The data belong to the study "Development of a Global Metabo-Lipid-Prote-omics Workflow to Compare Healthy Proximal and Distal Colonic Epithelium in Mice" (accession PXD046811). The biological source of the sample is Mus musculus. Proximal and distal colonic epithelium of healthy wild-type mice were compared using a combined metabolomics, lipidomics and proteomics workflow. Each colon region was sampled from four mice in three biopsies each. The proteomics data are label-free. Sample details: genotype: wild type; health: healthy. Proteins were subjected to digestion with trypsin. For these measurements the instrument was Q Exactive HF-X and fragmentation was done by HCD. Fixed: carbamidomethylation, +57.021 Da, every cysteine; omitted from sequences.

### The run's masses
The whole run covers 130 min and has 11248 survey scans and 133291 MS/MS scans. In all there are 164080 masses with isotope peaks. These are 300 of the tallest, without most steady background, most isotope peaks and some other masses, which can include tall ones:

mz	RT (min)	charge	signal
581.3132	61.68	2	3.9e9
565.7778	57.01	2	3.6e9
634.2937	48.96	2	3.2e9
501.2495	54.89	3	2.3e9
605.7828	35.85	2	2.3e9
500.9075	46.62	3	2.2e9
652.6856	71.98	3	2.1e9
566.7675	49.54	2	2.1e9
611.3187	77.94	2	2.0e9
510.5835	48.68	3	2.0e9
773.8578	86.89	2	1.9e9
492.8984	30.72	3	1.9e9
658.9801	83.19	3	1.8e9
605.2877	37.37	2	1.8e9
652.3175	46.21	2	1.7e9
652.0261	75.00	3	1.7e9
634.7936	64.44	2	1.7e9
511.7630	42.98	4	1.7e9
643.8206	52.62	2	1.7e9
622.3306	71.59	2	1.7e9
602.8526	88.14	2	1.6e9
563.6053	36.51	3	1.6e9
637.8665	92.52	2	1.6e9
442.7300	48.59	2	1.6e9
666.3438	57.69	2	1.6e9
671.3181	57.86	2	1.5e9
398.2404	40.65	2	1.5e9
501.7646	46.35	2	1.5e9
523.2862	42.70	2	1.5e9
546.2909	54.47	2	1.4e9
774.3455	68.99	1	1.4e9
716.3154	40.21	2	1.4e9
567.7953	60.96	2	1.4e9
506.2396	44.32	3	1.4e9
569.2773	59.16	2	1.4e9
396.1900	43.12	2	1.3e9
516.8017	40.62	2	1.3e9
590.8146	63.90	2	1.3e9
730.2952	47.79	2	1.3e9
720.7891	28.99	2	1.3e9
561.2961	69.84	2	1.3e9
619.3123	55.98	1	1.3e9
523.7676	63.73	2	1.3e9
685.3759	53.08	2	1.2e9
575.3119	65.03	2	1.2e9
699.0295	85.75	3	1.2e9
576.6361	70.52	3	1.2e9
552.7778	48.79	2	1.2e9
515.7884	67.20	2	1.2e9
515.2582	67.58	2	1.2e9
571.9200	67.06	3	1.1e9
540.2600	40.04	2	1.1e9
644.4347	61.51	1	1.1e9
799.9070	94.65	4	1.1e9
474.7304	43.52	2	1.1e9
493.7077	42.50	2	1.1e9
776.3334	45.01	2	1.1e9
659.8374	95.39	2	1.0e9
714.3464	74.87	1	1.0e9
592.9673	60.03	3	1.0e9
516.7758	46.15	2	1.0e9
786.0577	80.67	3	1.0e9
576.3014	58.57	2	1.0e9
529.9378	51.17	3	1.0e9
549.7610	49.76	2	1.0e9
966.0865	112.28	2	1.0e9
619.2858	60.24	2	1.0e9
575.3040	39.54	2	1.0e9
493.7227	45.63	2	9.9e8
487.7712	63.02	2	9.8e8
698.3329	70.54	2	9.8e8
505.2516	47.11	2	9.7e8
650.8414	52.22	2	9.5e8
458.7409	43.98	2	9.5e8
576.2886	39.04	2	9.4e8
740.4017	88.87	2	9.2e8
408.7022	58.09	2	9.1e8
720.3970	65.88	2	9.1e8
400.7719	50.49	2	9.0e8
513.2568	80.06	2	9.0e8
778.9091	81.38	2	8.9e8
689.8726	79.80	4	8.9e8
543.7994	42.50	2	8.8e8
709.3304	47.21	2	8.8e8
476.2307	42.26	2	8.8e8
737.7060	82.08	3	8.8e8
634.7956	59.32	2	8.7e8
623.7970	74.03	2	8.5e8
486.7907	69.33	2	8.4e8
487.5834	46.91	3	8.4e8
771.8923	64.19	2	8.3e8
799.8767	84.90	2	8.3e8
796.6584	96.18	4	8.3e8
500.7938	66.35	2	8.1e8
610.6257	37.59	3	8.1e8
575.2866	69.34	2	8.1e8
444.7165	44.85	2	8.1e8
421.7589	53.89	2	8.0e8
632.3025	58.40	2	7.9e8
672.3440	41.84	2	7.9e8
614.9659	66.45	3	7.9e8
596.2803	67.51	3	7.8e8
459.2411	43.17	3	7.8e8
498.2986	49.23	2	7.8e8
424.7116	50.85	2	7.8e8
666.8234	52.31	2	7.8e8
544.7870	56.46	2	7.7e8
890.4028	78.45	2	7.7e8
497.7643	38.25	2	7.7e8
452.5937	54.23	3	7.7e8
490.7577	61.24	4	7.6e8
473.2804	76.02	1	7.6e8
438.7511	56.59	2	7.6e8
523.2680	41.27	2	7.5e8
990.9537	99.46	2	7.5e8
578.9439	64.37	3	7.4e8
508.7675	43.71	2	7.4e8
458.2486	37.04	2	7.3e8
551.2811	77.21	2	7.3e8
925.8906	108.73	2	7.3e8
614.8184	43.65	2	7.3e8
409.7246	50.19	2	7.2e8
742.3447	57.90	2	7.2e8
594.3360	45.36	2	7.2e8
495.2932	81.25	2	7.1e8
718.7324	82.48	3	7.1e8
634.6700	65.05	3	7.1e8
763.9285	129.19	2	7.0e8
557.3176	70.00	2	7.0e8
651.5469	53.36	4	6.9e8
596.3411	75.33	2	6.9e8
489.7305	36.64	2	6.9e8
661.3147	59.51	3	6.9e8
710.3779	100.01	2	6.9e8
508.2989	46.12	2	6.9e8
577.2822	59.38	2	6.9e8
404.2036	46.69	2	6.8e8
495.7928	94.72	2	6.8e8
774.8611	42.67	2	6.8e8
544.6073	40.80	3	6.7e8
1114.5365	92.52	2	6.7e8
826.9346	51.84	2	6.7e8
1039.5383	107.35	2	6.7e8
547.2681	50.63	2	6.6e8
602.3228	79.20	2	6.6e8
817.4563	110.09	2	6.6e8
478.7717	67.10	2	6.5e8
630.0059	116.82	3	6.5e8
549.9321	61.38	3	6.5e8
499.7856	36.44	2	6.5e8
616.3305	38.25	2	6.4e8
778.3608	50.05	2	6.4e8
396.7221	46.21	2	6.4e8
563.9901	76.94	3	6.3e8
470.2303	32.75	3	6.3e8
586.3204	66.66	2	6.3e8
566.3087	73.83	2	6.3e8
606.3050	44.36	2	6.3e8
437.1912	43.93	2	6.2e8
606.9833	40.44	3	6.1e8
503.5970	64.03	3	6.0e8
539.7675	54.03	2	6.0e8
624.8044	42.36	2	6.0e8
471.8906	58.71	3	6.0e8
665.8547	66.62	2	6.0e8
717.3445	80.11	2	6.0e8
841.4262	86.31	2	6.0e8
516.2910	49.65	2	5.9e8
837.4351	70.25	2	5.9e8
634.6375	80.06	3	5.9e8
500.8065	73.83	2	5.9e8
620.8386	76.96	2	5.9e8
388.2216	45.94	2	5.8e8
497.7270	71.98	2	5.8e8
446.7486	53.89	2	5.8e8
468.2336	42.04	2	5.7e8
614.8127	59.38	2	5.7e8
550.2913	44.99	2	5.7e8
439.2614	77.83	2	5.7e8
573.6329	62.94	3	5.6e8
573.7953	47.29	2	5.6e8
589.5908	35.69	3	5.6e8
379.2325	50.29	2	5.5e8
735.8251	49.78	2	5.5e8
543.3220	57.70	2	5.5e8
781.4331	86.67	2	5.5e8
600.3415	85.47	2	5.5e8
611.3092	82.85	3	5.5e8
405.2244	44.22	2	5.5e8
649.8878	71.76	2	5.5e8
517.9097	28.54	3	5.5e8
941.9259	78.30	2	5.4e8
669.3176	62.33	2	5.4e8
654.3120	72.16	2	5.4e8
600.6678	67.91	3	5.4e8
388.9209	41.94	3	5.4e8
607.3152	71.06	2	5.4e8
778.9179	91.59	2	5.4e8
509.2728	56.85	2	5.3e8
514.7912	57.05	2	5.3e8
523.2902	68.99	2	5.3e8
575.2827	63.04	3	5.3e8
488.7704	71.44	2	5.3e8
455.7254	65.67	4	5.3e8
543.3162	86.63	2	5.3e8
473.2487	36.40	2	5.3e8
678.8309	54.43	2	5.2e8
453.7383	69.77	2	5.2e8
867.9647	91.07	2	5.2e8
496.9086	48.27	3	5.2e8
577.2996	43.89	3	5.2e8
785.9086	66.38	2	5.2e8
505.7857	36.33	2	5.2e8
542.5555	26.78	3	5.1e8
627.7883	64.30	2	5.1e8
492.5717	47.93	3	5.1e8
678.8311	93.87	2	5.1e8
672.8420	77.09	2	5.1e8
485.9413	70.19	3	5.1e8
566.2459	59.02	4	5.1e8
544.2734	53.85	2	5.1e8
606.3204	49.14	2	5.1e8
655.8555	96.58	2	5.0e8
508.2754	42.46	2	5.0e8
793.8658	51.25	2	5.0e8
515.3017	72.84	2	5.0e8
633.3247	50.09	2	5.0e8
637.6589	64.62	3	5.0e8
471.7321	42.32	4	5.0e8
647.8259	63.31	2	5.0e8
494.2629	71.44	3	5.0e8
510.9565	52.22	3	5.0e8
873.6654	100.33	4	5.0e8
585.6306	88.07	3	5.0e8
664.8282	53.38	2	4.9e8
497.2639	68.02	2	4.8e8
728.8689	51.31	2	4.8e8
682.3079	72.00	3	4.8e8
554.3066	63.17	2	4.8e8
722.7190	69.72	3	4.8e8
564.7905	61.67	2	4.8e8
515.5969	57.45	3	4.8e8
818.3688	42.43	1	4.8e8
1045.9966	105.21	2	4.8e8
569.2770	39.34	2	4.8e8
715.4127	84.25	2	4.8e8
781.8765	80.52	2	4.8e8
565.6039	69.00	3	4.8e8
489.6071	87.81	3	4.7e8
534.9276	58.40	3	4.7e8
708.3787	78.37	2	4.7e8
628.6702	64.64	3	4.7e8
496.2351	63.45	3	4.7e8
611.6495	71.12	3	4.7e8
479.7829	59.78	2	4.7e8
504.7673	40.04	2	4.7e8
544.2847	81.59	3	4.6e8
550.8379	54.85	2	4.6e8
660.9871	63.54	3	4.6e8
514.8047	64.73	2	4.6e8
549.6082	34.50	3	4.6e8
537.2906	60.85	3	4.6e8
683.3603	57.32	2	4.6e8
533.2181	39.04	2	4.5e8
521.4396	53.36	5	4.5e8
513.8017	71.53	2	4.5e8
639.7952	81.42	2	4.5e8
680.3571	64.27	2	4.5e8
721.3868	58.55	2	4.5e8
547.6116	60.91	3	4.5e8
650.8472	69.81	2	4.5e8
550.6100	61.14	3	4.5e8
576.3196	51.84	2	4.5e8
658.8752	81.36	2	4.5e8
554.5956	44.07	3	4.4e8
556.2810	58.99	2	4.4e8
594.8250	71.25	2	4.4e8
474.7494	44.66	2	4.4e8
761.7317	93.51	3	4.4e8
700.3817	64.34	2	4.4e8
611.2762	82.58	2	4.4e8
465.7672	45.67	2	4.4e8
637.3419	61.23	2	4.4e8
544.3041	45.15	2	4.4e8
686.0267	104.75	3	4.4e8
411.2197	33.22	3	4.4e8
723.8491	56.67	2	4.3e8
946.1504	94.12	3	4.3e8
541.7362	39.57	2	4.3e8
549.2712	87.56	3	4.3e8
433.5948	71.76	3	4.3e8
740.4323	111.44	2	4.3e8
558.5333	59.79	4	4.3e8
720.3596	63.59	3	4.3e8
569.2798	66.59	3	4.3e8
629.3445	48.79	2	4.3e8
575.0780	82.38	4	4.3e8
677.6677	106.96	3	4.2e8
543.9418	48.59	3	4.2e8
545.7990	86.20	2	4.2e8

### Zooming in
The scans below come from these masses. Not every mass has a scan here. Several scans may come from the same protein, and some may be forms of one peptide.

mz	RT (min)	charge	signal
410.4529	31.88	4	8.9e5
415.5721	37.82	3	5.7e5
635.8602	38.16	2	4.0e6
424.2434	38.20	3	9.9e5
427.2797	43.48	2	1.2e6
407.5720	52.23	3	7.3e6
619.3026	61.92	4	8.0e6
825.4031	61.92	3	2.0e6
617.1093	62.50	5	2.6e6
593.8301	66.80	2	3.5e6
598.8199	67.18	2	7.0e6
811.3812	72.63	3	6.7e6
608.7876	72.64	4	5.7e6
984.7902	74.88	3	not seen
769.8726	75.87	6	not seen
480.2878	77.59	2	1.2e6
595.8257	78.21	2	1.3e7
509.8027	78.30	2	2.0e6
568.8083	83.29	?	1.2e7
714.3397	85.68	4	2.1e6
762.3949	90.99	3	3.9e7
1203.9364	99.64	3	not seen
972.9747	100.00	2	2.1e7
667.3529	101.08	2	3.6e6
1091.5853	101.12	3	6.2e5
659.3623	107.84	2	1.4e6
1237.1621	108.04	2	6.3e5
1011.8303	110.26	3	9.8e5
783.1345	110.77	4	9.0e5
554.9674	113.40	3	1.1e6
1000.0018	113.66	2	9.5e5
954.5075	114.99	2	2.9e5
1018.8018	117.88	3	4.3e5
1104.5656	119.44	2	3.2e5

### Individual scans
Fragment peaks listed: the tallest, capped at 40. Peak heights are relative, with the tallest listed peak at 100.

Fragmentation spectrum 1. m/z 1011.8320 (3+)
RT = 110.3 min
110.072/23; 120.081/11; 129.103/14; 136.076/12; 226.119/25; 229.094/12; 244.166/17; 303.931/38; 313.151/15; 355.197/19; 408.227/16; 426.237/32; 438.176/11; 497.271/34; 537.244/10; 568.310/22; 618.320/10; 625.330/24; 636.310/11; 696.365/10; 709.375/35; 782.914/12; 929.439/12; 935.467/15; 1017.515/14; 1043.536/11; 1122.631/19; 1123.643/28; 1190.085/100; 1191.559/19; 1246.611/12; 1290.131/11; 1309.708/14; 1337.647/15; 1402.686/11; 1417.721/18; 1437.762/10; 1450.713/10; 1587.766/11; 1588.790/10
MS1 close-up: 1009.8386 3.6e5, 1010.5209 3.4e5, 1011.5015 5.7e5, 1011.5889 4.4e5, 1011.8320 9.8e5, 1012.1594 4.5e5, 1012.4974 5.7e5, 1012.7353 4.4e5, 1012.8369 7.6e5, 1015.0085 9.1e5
Top hit: NNPQSIPTYTDTLHIYSTVEGYLSYR at M+1
ID confidence: strong, 90%
Peak annotations: 1190.085 is y20^2 | 110.072 is immonium H | 1337.647 is y11 | 313.151 is internal-PQS | 229.094 is b2 | 136.076 is immonium Y | 1246.611 is y21^2 | 1402.686 is y24^2 | 636.310 is b6-H2O | 1587.766 is y13 | 1290.131 is y22^2 | 1450.713 is y12

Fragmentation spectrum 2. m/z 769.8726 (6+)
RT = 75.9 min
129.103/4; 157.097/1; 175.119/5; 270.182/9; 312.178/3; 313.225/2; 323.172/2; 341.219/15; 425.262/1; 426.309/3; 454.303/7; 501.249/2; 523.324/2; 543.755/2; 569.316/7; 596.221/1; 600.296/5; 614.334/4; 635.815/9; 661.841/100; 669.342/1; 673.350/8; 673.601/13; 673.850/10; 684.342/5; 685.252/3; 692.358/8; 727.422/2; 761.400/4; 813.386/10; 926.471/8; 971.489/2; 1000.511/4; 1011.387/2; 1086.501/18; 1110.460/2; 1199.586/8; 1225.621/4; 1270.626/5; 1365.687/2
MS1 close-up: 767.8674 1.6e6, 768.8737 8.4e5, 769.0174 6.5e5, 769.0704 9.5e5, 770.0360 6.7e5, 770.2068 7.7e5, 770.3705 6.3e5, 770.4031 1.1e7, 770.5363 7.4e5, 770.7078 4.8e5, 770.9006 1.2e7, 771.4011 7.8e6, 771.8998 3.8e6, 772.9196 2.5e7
Top hit: SLRYDTSYFVEYFALDLLMEN(deam)GECRGVIALCIEDGSIHR at M+1
ID confidence: weak, 50%
Also possible: SLRYDTSYFVEYFALDLLMENGECRGVIALCIEDGSIHR at M+2 (weak, 40%)
Either deamidation, or the instrument picked a heavier isotope.
Peak annotations (best match): 1086.501 is y9 | 341.219 is internal-GVIA | 813.386 is y7 | 270.182 is internal-GVI | 635.815 is y11^2 | 926.471 is y8 | 1199.586 is y10 | 692.358 is y12^2 | 569.316 is y5 | 1270.626 is y11 | 600.296 is y10^2 | 684.342 is y6 | 175.119 is y1 | 761.400 is y14-H2O^2 | 312.178 is y2 | 543.755 is y9^2 | 1365.687 is y12-H2O | 425.262 is y3

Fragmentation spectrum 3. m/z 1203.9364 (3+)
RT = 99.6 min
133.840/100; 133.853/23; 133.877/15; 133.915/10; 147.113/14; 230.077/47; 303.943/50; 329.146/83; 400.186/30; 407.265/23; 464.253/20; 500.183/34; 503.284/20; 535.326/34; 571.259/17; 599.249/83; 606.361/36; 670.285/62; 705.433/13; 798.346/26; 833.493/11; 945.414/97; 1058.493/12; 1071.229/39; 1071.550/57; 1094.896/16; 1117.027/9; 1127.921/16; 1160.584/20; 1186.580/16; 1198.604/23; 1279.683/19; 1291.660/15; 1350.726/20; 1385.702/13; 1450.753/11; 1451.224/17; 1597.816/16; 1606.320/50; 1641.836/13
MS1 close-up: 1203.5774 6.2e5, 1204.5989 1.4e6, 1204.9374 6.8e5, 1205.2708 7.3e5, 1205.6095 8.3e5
Top hit: not identified

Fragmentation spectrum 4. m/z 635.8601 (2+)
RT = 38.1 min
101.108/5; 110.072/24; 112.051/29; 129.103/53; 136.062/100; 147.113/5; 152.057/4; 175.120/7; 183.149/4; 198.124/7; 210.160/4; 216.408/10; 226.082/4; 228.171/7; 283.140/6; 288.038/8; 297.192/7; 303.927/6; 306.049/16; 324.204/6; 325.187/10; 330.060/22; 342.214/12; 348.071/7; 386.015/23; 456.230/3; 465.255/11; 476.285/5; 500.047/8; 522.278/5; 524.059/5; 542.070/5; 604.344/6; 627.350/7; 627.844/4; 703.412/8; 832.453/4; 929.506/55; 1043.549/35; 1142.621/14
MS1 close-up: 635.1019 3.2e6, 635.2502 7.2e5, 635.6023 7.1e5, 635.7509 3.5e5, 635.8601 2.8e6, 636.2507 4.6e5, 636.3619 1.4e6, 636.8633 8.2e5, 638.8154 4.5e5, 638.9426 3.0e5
Top hit: KVNPEVQSTLR
ID confidence: very strong, 99%
Peak annotations: 929.506 is y8 | 1043.549 is y9 | 1142.621 is y10 | 342.214 is b3 | 465.255 is y8^2 | 325.187 is b3-NH3 | 703.412 is y6 | 175.120 is y1 | 627.350 is prec-NH3^2 | 228.171 is b2 | 324.204 is b3-H2O | 604.344 is y5 | 101.108 is a1 | 476.285 is y4 | 522.278 is y9^2 | 832.453 is y7 | 210.160 is b2-H2O

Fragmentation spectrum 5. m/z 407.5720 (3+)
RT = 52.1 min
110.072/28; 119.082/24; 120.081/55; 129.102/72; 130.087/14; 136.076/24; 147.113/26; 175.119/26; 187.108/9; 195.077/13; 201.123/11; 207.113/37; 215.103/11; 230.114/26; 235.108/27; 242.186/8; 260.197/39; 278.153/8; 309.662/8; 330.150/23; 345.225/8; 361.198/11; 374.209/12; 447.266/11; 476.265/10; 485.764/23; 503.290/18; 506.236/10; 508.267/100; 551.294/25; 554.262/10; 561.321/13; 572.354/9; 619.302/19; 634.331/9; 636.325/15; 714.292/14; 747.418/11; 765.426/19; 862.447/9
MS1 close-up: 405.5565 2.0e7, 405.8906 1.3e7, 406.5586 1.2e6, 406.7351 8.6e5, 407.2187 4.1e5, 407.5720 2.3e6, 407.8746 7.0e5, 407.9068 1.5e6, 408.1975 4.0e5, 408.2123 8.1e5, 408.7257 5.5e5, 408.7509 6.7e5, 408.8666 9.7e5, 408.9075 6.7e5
Top hit: VDLKGPHVDLK
ID confidence: very strong, 99%
Peak annotations: 129.102 is y1-H2O | 260.197 is y2 | 110.072 is immonium H | 147.113 is y1 | 765.426 is y7 | 130.087 is y1-NH3 | 561.321 is y10^2 | 374.209 is b7^2 | 747.418 is b7 | 215.103 is b2 | 447.266 is y8^2 | 187.108 is a2 | 242.186 is y2-H2O

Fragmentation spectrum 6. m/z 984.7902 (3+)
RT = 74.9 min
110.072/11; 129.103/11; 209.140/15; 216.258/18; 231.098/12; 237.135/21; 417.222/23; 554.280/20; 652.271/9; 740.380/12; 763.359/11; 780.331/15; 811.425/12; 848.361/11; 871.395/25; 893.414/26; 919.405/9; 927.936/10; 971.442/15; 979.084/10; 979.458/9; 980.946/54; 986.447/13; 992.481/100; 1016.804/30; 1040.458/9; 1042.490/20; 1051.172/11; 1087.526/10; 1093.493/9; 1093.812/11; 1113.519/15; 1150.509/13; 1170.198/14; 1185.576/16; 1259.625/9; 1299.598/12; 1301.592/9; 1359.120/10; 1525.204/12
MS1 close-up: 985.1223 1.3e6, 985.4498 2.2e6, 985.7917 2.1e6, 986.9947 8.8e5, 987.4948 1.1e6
Top hit: HVN(deam)GQDQIVPGLYACGEAACASVHGANR
ID confidence: strong, 85%
Also possible: HVNGQ(deam)DQIVPGLYACGEAACASVHGANR (very weak, 10%)
The doubt is over which residue is modified.
Peak annotations (best match): 992.481 is b9 | 980.946 is y19^2 | 893.414 is b8 | 417.222 is y4 | 237.135 is b2 | 554.280 is y5 | 1042.490 is y10 | 209.140 is a2 | 780.331 is b7 | 1113.519 is y11 | 971.442 is y9 | 1150.509 is b22^2 | 811.425 is y8 | 740.380 is y7 | 1299.598 is y13 | 110.072 is immonium H | 652.271 is b6

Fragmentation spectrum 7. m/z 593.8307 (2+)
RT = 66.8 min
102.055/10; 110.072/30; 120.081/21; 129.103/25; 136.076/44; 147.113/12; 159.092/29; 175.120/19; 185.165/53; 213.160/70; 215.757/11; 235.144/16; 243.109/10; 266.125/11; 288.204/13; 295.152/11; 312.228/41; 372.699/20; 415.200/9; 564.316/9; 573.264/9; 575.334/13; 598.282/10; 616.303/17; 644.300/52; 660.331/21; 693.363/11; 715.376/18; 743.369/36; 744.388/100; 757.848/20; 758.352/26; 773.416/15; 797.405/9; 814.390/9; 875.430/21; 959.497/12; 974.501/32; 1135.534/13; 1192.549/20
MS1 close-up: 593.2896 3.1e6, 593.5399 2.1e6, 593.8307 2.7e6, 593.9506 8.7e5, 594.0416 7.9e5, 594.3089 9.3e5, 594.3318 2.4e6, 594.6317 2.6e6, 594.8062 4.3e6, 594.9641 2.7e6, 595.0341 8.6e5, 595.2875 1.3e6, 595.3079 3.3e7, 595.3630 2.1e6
Top hit: IVVMPGGGITDK
ID confidence: strong, 90%
Peak annotations: 744.388 is y8 | 213.160 is b2 | 185.165 is a2 | 312.228 is b3 | 974.501 is y10 | 129.103 is y1-H2O | 875.430 is y9 | 372.699 is y8^2 | 147.113 is y1
Probably mixed in: LDWLEQQGAK, charge 2, m/z 594.31; its peaks: 415.200 is b3 | 660.331 is y6 | 773.416 is y7 | 959.497 is y8

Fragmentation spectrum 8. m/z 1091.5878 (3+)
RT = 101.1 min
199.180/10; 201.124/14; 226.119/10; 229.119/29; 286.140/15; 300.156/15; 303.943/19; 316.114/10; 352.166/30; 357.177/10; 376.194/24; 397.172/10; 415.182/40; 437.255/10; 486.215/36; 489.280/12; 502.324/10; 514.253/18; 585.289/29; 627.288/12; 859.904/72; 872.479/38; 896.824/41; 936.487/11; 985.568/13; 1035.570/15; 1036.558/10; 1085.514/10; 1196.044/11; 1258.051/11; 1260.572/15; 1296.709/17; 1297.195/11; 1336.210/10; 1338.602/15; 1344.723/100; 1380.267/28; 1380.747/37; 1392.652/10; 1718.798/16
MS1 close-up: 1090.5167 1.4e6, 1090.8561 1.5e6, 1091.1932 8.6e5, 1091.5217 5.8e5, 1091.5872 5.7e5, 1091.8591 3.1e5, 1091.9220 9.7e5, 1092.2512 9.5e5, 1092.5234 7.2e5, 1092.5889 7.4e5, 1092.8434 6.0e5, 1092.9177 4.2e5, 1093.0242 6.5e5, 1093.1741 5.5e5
Top hit: VEADVAPPQVQGDLKTPDLSVQLPSADLELK
ID confidence: strong, 90%
Peak annotations: 1344.723 is y25^2 | 415.182 is b4 | 872.479 is y8 | 585.289 is b6 | 229.119 is b2 | 1380.267 is y26^2 | 514.253 is b5 | 300.156 is b3 | 286.140 is internal-ADV | 201.124 is a2 | 985.568 is y9 | 502.324 is y4 | 316.114 is internal-EAD | 1336.210 is y25-NH3^2 | 397.172 is b4-H2O | 226.119 is internal-PQ | 357.177 is internal-ADVA

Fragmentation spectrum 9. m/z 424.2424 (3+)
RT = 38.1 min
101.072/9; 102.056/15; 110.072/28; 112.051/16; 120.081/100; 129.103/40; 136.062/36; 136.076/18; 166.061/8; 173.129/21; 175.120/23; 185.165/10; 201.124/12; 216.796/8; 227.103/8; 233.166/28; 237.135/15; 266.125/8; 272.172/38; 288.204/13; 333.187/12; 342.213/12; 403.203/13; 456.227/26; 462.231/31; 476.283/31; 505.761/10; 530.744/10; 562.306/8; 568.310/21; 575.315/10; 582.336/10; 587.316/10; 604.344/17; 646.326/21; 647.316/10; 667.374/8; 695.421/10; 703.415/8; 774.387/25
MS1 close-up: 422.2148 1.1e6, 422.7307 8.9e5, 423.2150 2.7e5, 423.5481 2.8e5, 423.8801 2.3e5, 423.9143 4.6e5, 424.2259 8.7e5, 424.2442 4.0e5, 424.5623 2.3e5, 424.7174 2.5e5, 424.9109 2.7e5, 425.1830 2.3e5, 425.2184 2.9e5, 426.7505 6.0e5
The same neutral mass as scan 4, at another charge and at about the same time. Shared peaks include scan 4's b3, y1, y4, y5 and y6.
Top hit: KVNPEVQSTLR
ID confidence: very strong, 99%
Peak annotations: 476.283 is y4 | 175.120 is y1 | 568.310 is b5 | 604.344 is y5 | 102.056 is immonium E | 288.204 is y2 | 342.213 is b3 | 587.316 is y5-NH3 | 101.072 is immonium Q | 667.374 is b6 | 703.415 is y6

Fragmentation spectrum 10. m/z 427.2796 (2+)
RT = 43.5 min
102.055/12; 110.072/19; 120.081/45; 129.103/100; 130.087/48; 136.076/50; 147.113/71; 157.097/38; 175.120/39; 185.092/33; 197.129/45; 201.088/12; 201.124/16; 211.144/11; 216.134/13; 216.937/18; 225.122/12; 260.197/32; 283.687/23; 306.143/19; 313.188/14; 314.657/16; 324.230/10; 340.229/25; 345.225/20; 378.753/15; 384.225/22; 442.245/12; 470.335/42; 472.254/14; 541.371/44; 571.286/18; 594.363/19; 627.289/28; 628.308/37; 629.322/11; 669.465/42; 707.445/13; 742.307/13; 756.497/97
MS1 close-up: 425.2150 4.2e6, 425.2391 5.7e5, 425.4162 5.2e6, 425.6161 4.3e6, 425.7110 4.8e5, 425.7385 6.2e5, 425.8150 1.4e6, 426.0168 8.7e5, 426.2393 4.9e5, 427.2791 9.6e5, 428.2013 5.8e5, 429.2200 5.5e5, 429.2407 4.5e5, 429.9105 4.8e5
Top hit: PSKAPILK
ID confidence: very strong, 99%
Peak annotations: 129.103 is y1-H2O | 756.497 is y7 | 147.113 is y1 | 130.087 is y1-NH3 | 541.371 is y5 | 669.465 is y6 | 470.335 is y4 | 157.097 is a2 | 185.092 is b2 | 260.197 is y2 | 384.225 is b4 | 345.225 is b7-H2O^2 | 594.363 is b6 | 378.753 is y7^2 | 313.188 is b3 | 707.445 is b7 | 216.134 is internal-SK | 211.144 is internal-PI | 324.230 is internal-PIL

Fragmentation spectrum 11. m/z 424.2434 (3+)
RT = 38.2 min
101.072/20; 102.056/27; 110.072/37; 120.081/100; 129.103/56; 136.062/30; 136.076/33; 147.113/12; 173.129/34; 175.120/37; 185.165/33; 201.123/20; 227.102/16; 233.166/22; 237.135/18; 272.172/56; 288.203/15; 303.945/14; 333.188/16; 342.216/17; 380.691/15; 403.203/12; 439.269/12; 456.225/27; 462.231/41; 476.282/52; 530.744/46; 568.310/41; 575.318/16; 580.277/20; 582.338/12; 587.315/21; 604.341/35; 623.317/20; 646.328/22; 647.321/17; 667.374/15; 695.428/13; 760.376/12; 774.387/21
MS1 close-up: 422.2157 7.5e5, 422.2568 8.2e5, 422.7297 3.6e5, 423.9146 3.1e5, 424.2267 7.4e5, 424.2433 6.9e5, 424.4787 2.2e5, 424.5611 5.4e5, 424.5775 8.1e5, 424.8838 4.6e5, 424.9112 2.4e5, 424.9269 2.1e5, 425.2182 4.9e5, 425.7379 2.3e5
The same neutral mass as scan 4, at another charge and at about the same time. Recurring here: that scan's b3, y1, y4 and y5.
Top hit: KVNPEVQSTLR
ID confidence: very strong, 99%
Peak annotations: 476.282 is y4 | 568.310 is b5 | 175.120 is y1 | 604.341 is y5 | 102.056 is immonium E | 587.315 is y5-NH3 | 101.072 is immonium Q | 342.216 is b3 | 288.203 is y2 | 667.374 is b6 | 439.269 is b4

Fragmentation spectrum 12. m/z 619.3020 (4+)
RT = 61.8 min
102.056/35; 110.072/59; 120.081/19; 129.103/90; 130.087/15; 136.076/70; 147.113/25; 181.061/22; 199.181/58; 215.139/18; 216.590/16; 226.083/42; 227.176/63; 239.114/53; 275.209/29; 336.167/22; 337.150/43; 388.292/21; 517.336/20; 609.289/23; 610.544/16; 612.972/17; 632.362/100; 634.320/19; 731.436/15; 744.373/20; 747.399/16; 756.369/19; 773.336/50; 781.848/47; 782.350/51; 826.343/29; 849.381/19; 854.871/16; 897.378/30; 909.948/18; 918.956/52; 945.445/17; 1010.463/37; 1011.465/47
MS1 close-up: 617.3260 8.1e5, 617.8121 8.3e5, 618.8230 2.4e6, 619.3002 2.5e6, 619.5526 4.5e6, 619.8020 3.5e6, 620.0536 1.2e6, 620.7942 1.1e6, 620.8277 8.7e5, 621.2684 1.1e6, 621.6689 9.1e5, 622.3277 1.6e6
Top hit: ENGVTHPIDYHTTDYVDEIKK
ID confidence: strong, 90%
Peak annotations: 632.362 is y5 | 129.103 is y1-H2O | 136.076 is immonium Y | 110.072 is immonium H | 239.114 is internal-TH | 918.956 is y15^2 | 782.350 is b14-H2O^2 13C | 781.848 is b14-H2O^2 | 226.083 is b2-H2O | 102.056 is a1 | 275.209 is y2 | 147.113 is y1 | 336.167 is internal-THP | 388.292 is y3 | 744.373 is y19^3 | 517.336 is y4 | 756.369 is y12^2 | 909.948 is y15-H2O^2 | 612.972 is y15^3 | 945.445 is b9-H2O | 130.087 is y1-NH3 | 731.436 is y6

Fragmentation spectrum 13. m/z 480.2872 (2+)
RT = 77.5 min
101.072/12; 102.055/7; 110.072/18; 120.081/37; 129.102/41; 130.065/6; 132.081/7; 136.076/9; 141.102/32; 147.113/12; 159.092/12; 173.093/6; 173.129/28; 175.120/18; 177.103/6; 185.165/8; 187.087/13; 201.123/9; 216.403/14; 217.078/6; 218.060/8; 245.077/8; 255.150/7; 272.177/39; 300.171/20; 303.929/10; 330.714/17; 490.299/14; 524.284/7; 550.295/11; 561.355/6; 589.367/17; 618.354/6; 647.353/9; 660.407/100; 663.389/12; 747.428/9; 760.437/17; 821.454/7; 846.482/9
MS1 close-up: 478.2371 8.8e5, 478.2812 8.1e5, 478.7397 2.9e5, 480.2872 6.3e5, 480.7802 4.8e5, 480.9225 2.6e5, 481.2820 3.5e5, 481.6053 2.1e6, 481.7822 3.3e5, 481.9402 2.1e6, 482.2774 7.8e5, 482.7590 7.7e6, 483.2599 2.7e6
Top hit: LWAVTITR
ID confidence: very strong, 99%
Peak annotations: 660.407 is y6 | 272.177 is a2 | 300.171 is b2 | 175.120 is y1 | 589.367 is y5 | 490.299 is y4 | 159.092 is immonium W | 846.482 is y7

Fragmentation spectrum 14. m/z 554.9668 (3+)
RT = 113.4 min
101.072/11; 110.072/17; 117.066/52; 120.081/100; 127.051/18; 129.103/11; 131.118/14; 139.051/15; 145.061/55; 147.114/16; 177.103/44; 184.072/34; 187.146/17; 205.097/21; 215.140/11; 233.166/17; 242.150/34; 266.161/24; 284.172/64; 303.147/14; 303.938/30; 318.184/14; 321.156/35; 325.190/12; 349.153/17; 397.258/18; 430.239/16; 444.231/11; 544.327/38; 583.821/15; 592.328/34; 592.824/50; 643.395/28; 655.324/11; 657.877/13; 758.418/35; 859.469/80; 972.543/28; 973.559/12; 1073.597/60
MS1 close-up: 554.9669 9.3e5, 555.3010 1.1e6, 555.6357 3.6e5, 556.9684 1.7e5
Top hit: GSGFIQTLTDVFIHK
ID confidence: very strong, 99%
Peak annotations: 120.081 is immonium F | 859.469 is y7 | 284.172 is y2 | 1073.597 is y9 | 145.061 is b2 | 117.066 is a2 | 592.824 is y10-NH3^2 | 177.103 is internal-GF-CO | 544.327 is y4 | 758.418 is y6 | 321.156 is a4 | 242.150 is internal-IQ | 592.328 is y10-H2O^2 | 184.072 is b3-H2O | 972.543 is y8 | 643.395 is y5 | 266.161 is y2-H2O | 205.097 is internal-GF | 127.051 is b2-H2O | 397.258 is y3 | 349.153 is b4 | 187.146 is internal-TL-CO | 110.072 is immonium H | 147.114 is y1 | 430.239 is y7^2 | 318.184 is internal-GFI | 657.877 is y11^2 | 101.072 is immonium Q | 215.140 is internal-TL | 129.103 is y1-H2O | 444.231 is b5-H2O

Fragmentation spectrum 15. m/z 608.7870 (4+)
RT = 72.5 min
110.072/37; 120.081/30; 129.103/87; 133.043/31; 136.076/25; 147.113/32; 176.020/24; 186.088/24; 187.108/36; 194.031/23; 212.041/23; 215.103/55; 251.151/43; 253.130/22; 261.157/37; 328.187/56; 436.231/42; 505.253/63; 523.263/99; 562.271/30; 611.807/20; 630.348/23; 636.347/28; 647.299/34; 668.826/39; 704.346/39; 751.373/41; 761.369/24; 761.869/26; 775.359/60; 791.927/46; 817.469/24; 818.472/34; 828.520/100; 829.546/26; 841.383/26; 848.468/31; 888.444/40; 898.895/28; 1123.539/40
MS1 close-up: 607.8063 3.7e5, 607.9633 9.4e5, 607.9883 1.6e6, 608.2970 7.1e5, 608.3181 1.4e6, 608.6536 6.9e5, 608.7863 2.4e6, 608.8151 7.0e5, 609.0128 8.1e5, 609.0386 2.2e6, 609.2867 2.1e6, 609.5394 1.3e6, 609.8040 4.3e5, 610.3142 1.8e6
Top hit: HLGQSLDCNANVYMRPWENK
ID confidence: very strong, 99%
Peak annotations: 523.263 is b5 | 129.103 is y1-H2O | 505.253 is b5-H2O | 251.151 is b2 | 436.231 is b4 | 751.373 is b7 | 1123.539 is y8 | 668.826 is y10^2 | 704.346 is y11^2 | 110.072 is immonium H | 261.157 is y2 | 147.113 is y1 | 133.043 is immonium C(cam) | 562.271 is y8^2 | 898.895 is y14^2 | 636.347 is b6 | 761.869 is y12^2 13C | 841.383 is y13^2 | 136.076 is immonium Y | 186.088 is internal-GQ | 761.369 is y12^2 | 253.130 is b5-H2O^2 | 611.807 is y9^2

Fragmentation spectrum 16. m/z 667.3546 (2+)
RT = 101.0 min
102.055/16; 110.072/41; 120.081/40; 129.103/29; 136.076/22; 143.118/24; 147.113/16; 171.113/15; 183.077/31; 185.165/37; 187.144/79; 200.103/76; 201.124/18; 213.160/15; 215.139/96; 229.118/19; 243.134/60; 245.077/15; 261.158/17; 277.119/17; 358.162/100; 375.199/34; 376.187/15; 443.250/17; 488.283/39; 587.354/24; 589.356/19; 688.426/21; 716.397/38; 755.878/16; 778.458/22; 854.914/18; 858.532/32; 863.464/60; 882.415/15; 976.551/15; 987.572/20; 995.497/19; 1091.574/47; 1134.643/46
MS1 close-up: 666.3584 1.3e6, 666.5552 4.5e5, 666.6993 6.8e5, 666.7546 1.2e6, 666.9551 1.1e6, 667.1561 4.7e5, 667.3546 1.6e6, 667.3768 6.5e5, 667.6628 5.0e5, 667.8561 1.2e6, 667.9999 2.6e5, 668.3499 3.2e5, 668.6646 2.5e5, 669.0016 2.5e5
Top hit: LEDLFEVLNNK
ID confidence: very strong, 99%
Peak annotations: 358.162 is b3 | 215.139 is a2 | 243.134 is b2 | 863.464 is y7 | 1091.574 is y9 | 120.081 is immonium F | 488.283 is y4 | 716.397 is y6 | 185.165 is internal-VL-CO | 375.199 is y3 | 129.103 is y1-H2O | 587.354 is y5 | 229.118 is internal-DL | 201.124 is internal-DL-CO | 261.158 is y2 | 277.119 is internal-FE | 102.055 is immonium E | 147.113 is y1 | 376.187 is internal-DLF | 976.551 is y8 | 213.160 is internal-VL | 245.077 is internal-ED

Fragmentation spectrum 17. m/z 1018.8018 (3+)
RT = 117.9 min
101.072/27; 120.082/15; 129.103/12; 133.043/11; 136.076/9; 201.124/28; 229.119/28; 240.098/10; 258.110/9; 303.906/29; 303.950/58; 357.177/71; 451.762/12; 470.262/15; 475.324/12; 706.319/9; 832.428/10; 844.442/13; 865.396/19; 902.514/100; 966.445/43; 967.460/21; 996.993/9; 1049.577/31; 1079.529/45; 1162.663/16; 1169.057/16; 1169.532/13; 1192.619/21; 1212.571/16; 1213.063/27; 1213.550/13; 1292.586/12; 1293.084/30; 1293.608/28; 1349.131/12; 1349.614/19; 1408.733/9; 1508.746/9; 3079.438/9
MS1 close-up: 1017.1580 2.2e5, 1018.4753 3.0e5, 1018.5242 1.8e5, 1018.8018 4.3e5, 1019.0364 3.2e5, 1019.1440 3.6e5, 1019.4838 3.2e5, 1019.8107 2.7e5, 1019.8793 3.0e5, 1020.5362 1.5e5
Top hit: VEQLCSGAAYCQ(deam)FMDMLFPGCISLKK
ID confidence: weak, 45%
Also possible: VEQLCSGAAYCQFMDMLFPGCISLKK at M+1 (very weak, 35%)
Either deamidation, or the instrument picked a heavier isotope.
Peak annotations (best match): 902.514 is y8 | 357.177 is b3 | 1049.577 is y9 | 1293.084 is y22^2 | 201.124 is a2 | 229.119 is b2 | 1213.063 is y21^2 | 101.072 is immonium Q | 1349.614 is y23^2 | 1162.663 is y10 | 120.082 is immonium F | 470.262 is b4 | 1169.532 is y20^2 | 451.762 is y8^2 | 129.103 is y1-H2O | 475.324 is y4 | 133.043 is immonium C(cam) | 240.098 is internal-EQ-H2O | 1408.733 is y12 | 136.076 is immonium Y | 258.110 is internal-EQ

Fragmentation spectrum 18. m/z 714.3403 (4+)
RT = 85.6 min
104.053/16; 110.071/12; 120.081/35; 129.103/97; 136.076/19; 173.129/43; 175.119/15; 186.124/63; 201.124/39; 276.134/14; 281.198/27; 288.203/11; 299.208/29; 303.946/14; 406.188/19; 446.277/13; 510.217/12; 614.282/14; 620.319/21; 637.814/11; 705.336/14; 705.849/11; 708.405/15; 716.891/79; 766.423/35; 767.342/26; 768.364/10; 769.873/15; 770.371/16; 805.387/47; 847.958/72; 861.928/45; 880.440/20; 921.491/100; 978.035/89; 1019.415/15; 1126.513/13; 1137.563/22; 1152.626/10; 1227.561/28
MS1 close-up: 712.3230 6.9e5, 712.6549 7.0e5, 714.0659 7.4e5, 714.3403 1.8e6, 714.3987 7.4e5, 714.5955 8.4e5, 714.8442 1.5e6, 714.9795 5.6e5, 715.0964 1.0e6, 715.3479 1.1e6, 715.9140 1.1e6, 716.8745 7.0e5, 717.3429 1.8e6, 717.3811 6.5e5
Top hit: SQKWDEMNILATYHPADKDYGLMK
ID confidence: strong, 90%
Peak annotations: 129.103 is y1-H2O | 805.387 is y14^2 | 861.928 is y15^2 | 1137.563 is y10 | 136.076 is immonium Y | 770.371 is y13^2 13C | 104.053 is immonium M | 769.873 is y13^2 | 1019.415 is b8 | 510.217 is b8^2 | 110.071 is immonium H | 637.814 is y11^2

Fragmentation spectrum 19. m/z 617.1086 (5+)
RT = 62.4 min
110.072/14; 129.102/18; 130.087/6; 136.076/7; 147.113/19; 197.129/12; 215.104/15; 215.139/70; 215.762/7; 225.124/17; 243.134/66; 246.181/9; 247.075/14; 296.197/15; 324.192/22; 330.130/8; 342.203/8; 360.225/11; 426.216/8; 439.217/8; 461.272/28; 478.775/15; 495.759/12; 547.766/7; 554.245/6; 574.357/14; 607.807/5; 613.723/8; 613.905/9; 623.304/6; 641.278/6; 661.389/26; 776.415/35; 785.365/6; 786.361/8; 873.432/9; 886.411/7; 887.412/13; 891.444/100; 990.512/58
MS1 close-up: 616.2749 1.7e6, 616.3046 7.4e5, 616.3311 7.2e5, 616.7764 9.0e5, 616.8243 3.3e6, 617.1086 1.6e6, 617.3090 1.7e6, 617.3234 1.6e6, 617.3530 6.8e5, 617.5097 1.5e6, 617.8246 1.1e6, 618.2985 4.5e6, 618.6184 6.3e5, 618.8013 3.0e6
Top hit: HEVLKEN(deam)GVTHPIDYHTTDYVDEIKK
ID confidence: very weak, 35%
Peak annotations: 147.113 is y1 | 129.102 is y1-H2O | 110.072 is immonium H | 426.216 is b7^2 | 136.076 is immonium Y | 623.304 is b11^2 | 130.087 is y1-NH3

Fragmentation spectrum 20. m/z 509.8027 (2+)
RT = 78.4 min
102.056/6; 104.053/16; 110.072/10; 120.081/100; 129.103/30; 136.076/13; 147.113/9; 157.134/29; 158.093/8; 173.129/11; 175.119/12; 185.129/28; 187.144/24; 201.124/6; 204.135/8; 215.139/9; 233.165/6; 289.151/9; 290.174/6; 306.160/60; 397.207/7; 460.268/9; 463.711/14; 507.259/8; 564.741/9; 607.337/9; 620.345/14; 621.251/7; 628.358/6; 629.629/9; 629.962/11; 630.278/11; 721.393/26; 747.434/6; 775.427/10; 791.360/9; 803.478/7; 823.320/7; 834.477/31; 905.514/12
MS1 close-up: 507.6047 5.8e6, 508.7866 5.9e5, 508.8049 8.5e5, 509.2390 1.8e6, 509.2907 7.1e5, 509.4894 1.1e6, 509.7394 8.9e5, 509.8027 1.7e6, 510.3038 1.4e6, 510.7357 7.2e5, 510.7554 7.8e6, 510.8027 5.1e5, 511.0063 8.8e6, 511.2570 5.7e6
Top hit: LALTLCVTK
ID confidence: very strong, 99%
Peak annotations: 834.477 is y7 | 129.103 is y1-H2O | 157.134 is a2 | 185.129 is b2 | 721.393 is y6 | 620.345 is y5 | 905.514 is y8 | 147.113 is y1 | 507.259 is y4

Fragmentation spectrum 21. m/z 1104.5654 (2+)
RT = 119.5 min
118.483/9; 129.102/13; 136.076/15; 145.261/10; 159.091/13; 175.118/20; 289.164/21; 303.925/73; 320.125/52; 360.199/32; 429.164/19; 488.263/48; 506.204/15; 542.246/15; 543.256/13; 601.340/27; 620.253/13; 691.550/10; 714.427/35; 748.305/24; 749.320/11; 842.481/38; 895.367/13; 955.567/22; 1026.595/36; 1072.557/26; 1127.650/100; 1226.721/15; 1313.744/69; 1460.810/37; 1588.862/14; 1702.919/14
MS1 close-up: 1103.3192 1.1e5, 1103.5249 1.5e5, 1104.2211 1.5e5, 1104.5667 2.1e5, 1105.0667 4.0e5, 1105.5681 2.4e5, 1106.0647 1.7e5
Top hit: TW(diox)WNQFSVTALQLLQANR
ID confidence: strong, 85%
Peak annotations: 1127.650 is y10 | 1313.744 is y12 | 320.125 is b2 | 488.263 is y4 | 842.481 is y7 | 1460.810 is y13 | 1026.595 is y9 | 714.427 is y6 | 360.199 is y3 | 601.340 is y5 | 748.305 is b5 | 955.567 is y8 | 289.164 is y2 | 175.118 is y1 | 506.204 is b3 | 1226.721 is y11 | 1588.862 is y14 | 1702.919 is y15 | 620.253 is b4 | 895.367 is b6 | 159.091 is immonium W

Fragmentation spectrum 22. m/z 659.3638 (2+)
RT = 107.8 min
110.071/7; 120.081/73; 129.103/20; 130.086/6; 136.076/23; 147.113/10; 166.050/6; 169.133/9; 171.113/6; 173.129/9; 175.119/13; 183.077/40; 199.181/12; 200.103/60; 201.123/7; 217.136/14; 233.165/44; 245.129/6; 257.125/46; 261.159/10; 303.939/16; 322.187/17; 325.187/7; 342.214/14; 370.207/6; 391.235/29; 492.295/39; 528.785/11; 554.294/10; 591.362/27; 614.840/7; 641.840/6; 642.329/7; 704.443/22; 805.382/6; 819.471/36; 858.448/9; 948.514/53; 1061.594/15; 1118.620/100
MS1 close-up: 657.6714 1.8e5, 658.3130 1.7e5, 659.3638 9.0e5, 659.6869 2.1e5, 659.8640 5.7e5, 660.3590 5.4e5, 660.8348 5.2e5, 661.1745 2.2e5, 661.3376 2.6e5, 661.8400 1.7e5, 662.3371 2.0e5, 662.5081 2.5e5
Top hit: AQGLEDLVGIFR
ID confidence: very strong, 99%
Peak annotations: 1118.620 is y10 | 120.081 is immonium F | 200.103 is b2 | 948.514 is y8 | 257.125 is b3 | 233.165 is internal-IF-CO | 183.077 is b2-NH3 | 492.295 is y4 | 819.471 is y7 | 591.362 is y5 | 704.443 is y6 | 322.187 is y2 | 1061.594 is y9 | 342.214 is a4 | 175.119 is y1 | 261.159 is internal-IF | 614.840 is y11-H2O^2 | 171.113 is internal-GL | 370.207 is b4

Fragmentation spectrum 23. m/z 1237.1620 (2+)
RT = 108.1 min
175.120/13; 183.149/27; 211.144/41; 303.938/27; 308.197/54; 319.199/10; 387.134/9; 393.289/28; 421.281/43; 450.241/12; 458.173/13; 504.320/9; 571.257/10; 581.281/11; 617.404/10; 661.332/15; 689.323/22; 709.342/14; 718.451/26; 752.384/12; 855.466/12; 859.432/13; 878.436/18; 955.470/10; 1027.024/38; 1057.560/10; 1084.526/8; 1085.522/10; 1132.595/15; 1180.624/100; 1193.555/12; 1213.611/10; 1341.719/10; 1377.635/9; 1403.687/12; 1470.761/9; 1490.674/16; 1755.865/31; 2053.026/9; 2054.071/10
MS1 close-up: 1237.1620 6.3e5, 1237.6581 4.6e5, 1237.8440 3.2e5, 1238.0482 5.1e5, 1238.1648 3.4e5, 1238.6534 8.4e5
Top hit: LPPLPVTPGMEGAGVVVAVGEGVGDR
ID confidence: strong, 90%
Peak annotations: 1180.624 is y25^2 | 308.197 is b3 | 421.281 is b4 | 211.144 is b2 | 1027.024 is y22^2 | 1755.865 is y19 | 393.289 is a4 | 183.149 is a2 | 718.451 is b7 | 689.323 is y7 | 878.436 is y19^2 | 1132.595 is b11 | 175.120 is y1 | 859.432 is y9 | 1057.560 is y11 | 617.404 is b6 | 1341.719 is y15 | 2053.026 is y22 | 504.320 is internal-PPLPV | 1470.761 is y16

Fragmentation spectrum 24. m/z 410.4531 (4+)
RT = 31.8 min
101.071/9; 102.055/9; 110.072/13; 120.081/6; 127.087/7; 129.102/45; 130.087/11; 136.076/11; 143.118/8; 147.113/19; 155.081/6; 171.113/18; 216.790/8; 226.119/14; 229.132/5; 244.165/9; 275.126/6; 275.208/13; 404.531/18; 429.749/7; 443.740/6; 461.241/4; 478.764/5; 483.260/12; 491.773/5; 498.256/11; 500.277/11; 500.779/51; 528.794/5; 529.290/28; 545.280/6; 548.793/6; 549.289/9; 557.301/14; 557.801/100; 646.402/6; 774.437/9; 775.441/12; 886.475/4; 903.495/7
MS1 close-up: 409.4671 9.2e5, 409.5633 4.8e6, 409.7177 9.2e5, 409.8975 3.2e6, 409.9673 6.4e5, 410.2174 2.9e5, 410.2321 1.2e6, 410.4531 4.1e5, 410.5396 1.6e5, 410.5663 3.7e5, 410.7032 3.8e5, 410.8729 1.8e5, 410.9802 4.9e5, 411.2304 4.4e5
Top hit: NSCAAEDKATHPLPK
ID confidence: weak, 60%
Peak annotations: 129.102 is y1-H2O | 147.113 is y1 | 110.072 is immonium H | 130.087 is y1-NH3 | 102.055 is immonium E | 244.165 is y2

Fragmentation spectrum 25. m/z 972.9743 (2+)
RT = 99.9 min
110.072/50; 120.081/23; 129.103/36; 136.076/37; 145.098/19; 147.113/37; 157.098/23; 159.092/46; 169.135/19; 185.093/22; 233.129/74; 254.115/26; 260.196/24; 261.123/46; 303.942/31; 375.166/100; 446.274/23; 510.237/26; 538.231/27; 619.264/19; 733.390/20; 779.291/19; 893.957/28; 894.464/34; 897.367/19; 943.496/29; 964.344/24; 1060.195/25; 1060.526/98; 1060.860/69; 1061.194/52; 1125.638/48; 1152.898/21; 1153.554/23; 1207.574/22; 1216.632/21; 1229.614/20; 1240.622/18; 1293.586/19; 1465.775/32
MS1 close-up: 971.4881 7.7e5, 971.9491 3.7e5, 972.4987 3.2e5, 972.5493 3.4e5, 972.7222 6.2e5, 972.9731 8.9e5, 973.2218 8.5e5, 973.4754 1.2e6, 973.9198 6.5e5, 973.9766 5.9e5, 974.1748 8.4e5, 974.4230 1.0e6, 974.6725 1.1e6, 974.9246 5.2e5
Top hit: no reliable match

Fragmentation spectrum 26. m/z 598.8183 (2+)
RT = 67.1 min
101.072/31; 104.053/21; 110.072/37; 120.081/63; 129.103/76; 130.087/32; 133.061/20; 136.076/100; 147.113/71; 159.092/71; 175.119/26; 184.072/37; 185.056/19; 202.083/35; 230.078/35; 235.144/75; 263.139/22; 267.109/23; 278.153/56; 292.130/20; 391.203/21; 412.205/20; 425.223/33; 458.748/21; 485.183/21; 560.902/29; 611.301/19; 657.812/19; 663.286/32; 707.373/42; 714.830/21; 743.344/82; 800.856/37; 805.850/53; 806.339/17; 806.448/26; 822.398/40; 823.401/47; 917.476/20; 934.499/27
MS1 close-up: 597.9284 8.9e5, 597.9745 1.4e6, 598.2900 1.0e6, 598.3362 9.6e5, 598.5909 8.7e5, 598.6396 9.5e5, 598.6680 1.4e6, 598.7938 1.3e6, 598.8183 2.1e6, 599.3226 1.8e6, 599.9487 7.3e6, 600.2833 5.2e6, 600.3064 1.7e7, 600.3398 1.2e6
Top hit: VYQVFENVAK
ID confidence: strong, 90%
Peak annotations: 136.076 is immonium Y | 129.103 is y1-H2O | 235.144 is a2 | 147.113 is y1 | 120.081 is immonium F | 707.373 is y6 | 130.087 is y1-NH3 | 101.072 is immonium Q | 934.499 is y8 | 806.448 is y7 | 263.139 is b2 | 458.748 is y8-H2O^2 | 391.203 is b3 | 917.476 is y8-NH3

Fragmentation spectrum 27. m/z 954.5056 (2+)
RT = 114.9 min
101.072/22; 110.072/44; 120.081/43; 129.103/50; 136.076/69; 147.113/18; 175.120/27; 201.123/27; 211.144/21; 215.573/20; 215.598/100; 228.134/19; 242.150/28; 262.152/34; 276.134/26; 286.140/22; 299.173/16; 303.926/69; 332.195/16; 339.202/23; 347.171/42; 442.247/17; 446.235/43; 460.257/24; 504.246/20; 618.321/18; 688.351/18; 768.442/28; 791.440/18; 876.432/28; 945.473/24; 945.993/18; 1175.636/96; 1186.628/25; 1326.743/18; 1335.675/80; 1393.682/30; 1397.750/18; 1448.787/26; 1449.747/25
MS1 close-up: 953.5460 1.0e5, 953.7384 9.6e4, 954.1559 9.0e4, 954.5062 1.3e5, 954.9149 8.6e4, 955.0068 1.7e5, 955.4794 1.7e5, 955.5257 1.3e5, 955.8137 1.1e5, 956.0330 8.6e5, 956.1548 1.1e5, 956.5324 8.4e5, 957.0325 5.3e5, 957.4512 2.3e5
Top hit: QFALLCPALLYQIDSR
ID confidence: very strong, 99%
Peak annotations: 1175.636 is y10 | 1335.675 is y11 | 136.076 is immonium Y | 120.081 is immonium F | 347.171 is b3 | 262.152 is y2 | 175.120 is y1 | 276.134 is b2 | 460.257 is b4 | 101.072 is a1 | 618.321 is y5 | 945.993 is prec-NH3^2 | 442.247 is b4-H2O | 332.195 is internal-FAL

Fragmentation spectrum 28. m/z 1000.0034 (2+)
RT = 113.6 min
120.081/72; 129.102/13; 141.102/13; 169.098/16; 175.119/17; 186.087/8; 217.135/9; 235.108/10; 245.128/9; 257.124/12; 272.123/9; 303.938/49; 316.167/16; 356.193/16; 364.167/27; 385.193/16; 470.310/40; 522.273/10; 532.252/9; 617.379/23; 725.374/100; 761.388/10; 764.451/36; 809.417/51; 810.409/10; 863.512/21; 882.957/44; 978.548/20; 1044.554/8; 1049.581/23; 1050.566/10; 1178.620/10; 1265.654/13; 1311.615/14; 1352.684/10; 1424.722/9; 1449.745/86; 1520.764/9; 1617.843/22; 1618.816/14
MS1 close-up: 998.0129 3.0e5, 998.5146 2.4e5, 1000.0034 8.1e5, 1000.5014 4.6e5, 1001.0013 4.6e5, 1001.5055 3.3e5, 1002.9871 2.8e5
Top hit: FSFPAPSSEADVFFPVVR
ID confidence: very strong, 99%
Peak annotations: 725.374 is y13^2 | 1449.745 is y13 | 120.081 is immonium F | 809.417 is y15^2 | 882.957 is y16^2 | 470.310 is y4 | 764.451 is y6 | 364.167 is b3-H2O | 617.379 is y5 | 1049.581 is y9 | 1617.843 is y15 | 863.512 is y7 | 978.548 is y8 | 175.119 is y1 | 169.098 is internal-PA | 316.167 is internal-FPA | 1265.654 is y11 | 141.102 is internal-PA-CO | 1178.620 is y10 | 235.108 is b2 | 1352.684 is y12 | 272.123 is internal-PSS | 217.135 is internal-FP-CO | 1520.764 is y14 | 245.128 is internal-FP | 532.252 is b5-H2O

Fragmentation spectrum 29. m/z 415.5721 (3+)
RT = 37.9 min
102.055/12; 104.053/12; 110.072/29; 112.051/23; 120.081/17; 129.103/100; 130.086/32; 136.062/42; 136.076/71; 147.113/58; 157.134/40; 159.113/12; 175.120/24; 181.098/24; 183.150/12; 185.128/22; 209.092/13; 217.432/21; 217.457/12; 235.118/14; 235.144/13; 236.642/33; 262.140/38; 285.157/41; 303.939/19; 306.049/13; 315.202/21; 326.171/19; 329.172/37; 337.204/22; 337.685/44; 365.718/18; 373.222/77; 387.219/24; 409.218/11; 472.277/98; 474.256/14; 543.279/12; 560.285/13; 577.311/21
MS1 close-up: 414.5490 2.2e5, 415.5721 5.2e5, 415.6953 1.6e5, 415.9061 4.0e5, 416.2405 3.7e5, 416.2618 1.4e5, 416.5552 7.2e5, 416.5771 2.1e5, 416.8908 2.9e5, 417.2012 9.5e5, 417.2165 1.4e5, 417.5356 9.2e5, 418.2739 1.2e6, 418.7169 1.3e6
Top hit: KRYEPVPLDK
ID confidence: very strong, 99%
Peak annotations: 129.103 is y1-H2O | 472.277 is y4 | 136.076 is immonium Y | 147.113 is y1 | 337.685 is b5^2 | 262.140 is y2 | 329.172 is b5-NH3^2 | 236.642 is y4^2 | 130.086 is y1-NH3 | 387.219 is b6^2 | 577.311 is b4 | 326.171 is internal-EPV | 560.285 is b4-NH3 | 102.055 is immonium E

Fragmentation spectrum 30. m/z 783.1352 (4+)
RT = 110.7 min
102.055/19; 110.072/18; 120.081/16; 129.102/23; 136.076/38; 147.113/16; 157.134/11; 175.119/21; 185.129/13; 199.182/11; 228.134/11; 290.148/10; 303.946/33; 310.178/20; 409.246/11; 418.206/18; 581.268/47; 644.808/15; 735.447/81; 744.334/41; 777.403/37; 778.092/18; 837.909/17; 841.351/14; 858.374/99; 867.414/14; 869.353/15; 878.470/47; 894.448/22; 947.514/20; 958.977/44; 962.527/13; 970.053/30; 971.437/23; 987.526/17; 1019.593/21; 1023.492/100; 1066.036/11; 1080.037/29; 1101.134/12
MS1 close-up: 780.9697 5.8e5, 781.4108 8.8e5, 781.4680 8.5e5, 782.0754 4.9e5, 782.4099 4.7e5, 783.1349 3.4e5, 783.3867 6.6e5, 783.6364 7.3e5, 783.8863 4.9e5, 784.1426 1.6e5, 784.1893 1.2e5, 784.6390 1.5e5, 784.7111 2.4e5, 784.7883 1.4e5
Top hit: LAQMCGLHIVVHADELEELINYYQDR
ID confidence: strong, 90%
Peak annotations: 1023.492 is b18^2 | 858.374 is y6 | 581.268 is y4 | 958.977 is b17^2 | 744.334 is y5 | 136.076 is immonium Y | 1080.037 is b19^2 | 894.448 is b16^2 | 175.119 is y1 | 102.055 is immonium E | 110.072 is immonium H | 418.206 is y3 | 837.909 is b15^2 | 841.351 is y6-NH3 | 185.129 is b2 | 157.134 is a2 | 228.134 is internal-IN | 290.148 is y2

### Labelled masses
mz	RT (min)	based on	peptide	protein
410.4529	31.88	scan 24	NSCAAEDKATHPLPK (uncertain)	Gatm, if the peptide is right
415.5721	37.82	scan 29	KRYEPVPLDK	Shfl
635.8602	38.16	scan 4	KVNPEVQSTLR	Casp14, a contaminant
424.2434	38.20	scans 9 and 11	KVNPEVQSTLR	Casp14, a contaminant
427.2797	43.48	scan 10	PSKAPILK	Kng1
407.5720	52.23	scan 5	VDLKGPHVDLK	Ahnak2
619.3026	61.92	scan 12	ENGVTHPIDYHTTDYVDEIKK	Vat1
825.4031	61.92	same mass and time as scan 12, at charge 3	ENGVTHPIDYHTTDYVDEIKK	Vat1
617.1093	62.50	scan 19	HEVLKEN(deam)GVTHPIDYHTTDYVDEIKK (only a guess)	Vat1, if the peptide is right
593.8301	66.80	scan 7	IVVMPGGGITDK	Cutc
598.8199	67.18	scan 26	VYQVFENVAK	Coq5
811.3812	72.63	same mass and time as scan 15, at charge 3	HLGQSLDCNANVYMRPWENK	Kng1
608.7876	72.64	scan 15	HLGQSLDCNANVYMRPWENK	Kng1
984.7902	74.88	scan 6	HVN(deam)GQDQIVPGLYACGEAACASVHGANR (site uncertain)	Sdha
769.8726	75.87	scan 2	SLRYDTSYFVEYFALDLLMEN(deam)GECRGVIALCIEDGSIHR at M+1 (uncertain)	Sdha
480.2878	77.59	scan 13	LWAVTITR	Wdsub1
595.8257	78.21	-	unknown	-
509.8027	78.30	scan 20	LALTLCVTK	Casp14, a contaminant
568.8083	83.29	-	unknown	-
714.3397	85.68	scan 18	SQKWDEMNILATYHPADKDYGLMK	Ppp1r2
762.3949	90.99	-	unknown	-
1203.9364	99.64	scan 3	unknown	-
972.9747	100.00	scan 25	unknown	-
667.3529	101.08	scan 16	LEDLFEVLNNK	Casp14, a contaminant
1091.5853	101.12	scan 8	VEADVAPPQVQGDLKTPDLSVQLPSADLELK	Ahnak2
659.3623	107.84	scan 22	AQGLEDLVGIFR	Wdsub1
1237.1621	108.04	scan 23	LPPLPVTPGMEGAGVVVAVGEGVGDR	Vat1
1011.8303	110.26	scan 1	NNPQSIPTYTDTLHIYSTVEGYLSYR at M+1	Casp14, a contaminant
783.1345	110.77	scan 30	LAQMCGLHIVVHADELEELINYYQDR	Cltc
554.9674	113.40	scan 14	GSGFIQTLTDVFIHK	Casp14, a contaminant
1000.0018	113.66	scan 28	FSFPAPSSEADVFFPVVR	Ahnak2
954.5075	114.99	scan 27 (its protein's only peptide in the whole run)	QFALLCPALLYQIDSR	Slc39a5 (rests on one peptide)
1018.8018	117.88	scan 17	VEQLCSGAAYCQ(deam)FMDMLFPGCISLKK (only a guess)	Mapre2, if the peptide is right
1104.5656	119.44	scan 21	TW(diox)WNQFSVTALQLLQANR	Vat1

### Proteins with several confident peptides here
- Scans 1, 4, 9, 11, 14, 16 and 20: 5 peptides of Caspase-14 (Casp14, O89094), a common contaminant. These scans cover residues 23-31, 109-119, 169-194, 199-213 and 241-251 of its 257 residues.
- Scans 2 and 6: 2 peptides of Succinate dehydrogenase [ubiquinone] flavoprotein subunit, mitochondrial (Sdha, Q8K2B3). These scans cover residues 208-246 and 424-451 of its 664 residues.
- Scans 5, 8 and 28: 3 peptides of AHNAK nucleoprotein 2 (Ahnak2, A0A7N9VR94). These scans cover residues 525-555, 603-613 and 3125-3142 of its 3501 residues.
- Scans 10 and 15: 2 peptides of Kininogen-1 (Kng1, O08677). These scans cover residues 129-136 and 343-362 of its 661 residues.
- Scans 12, 21 and 23: 3 peptides of Synaptic vesicle membrane protein VAT-1 homolog (Vat1, Q62465). These scans cover residues 116-141, 244-264 and 317-334 of its 406 residues. Scan 19 may belong here too.
- Scans 13 and 22: 2 peptides of WD repeat, SAM and U-box domain-containing protein 1 (Wdsub1, Q9D0I6). These scans cover residues 215-222 and 341-352 of its 474 residues.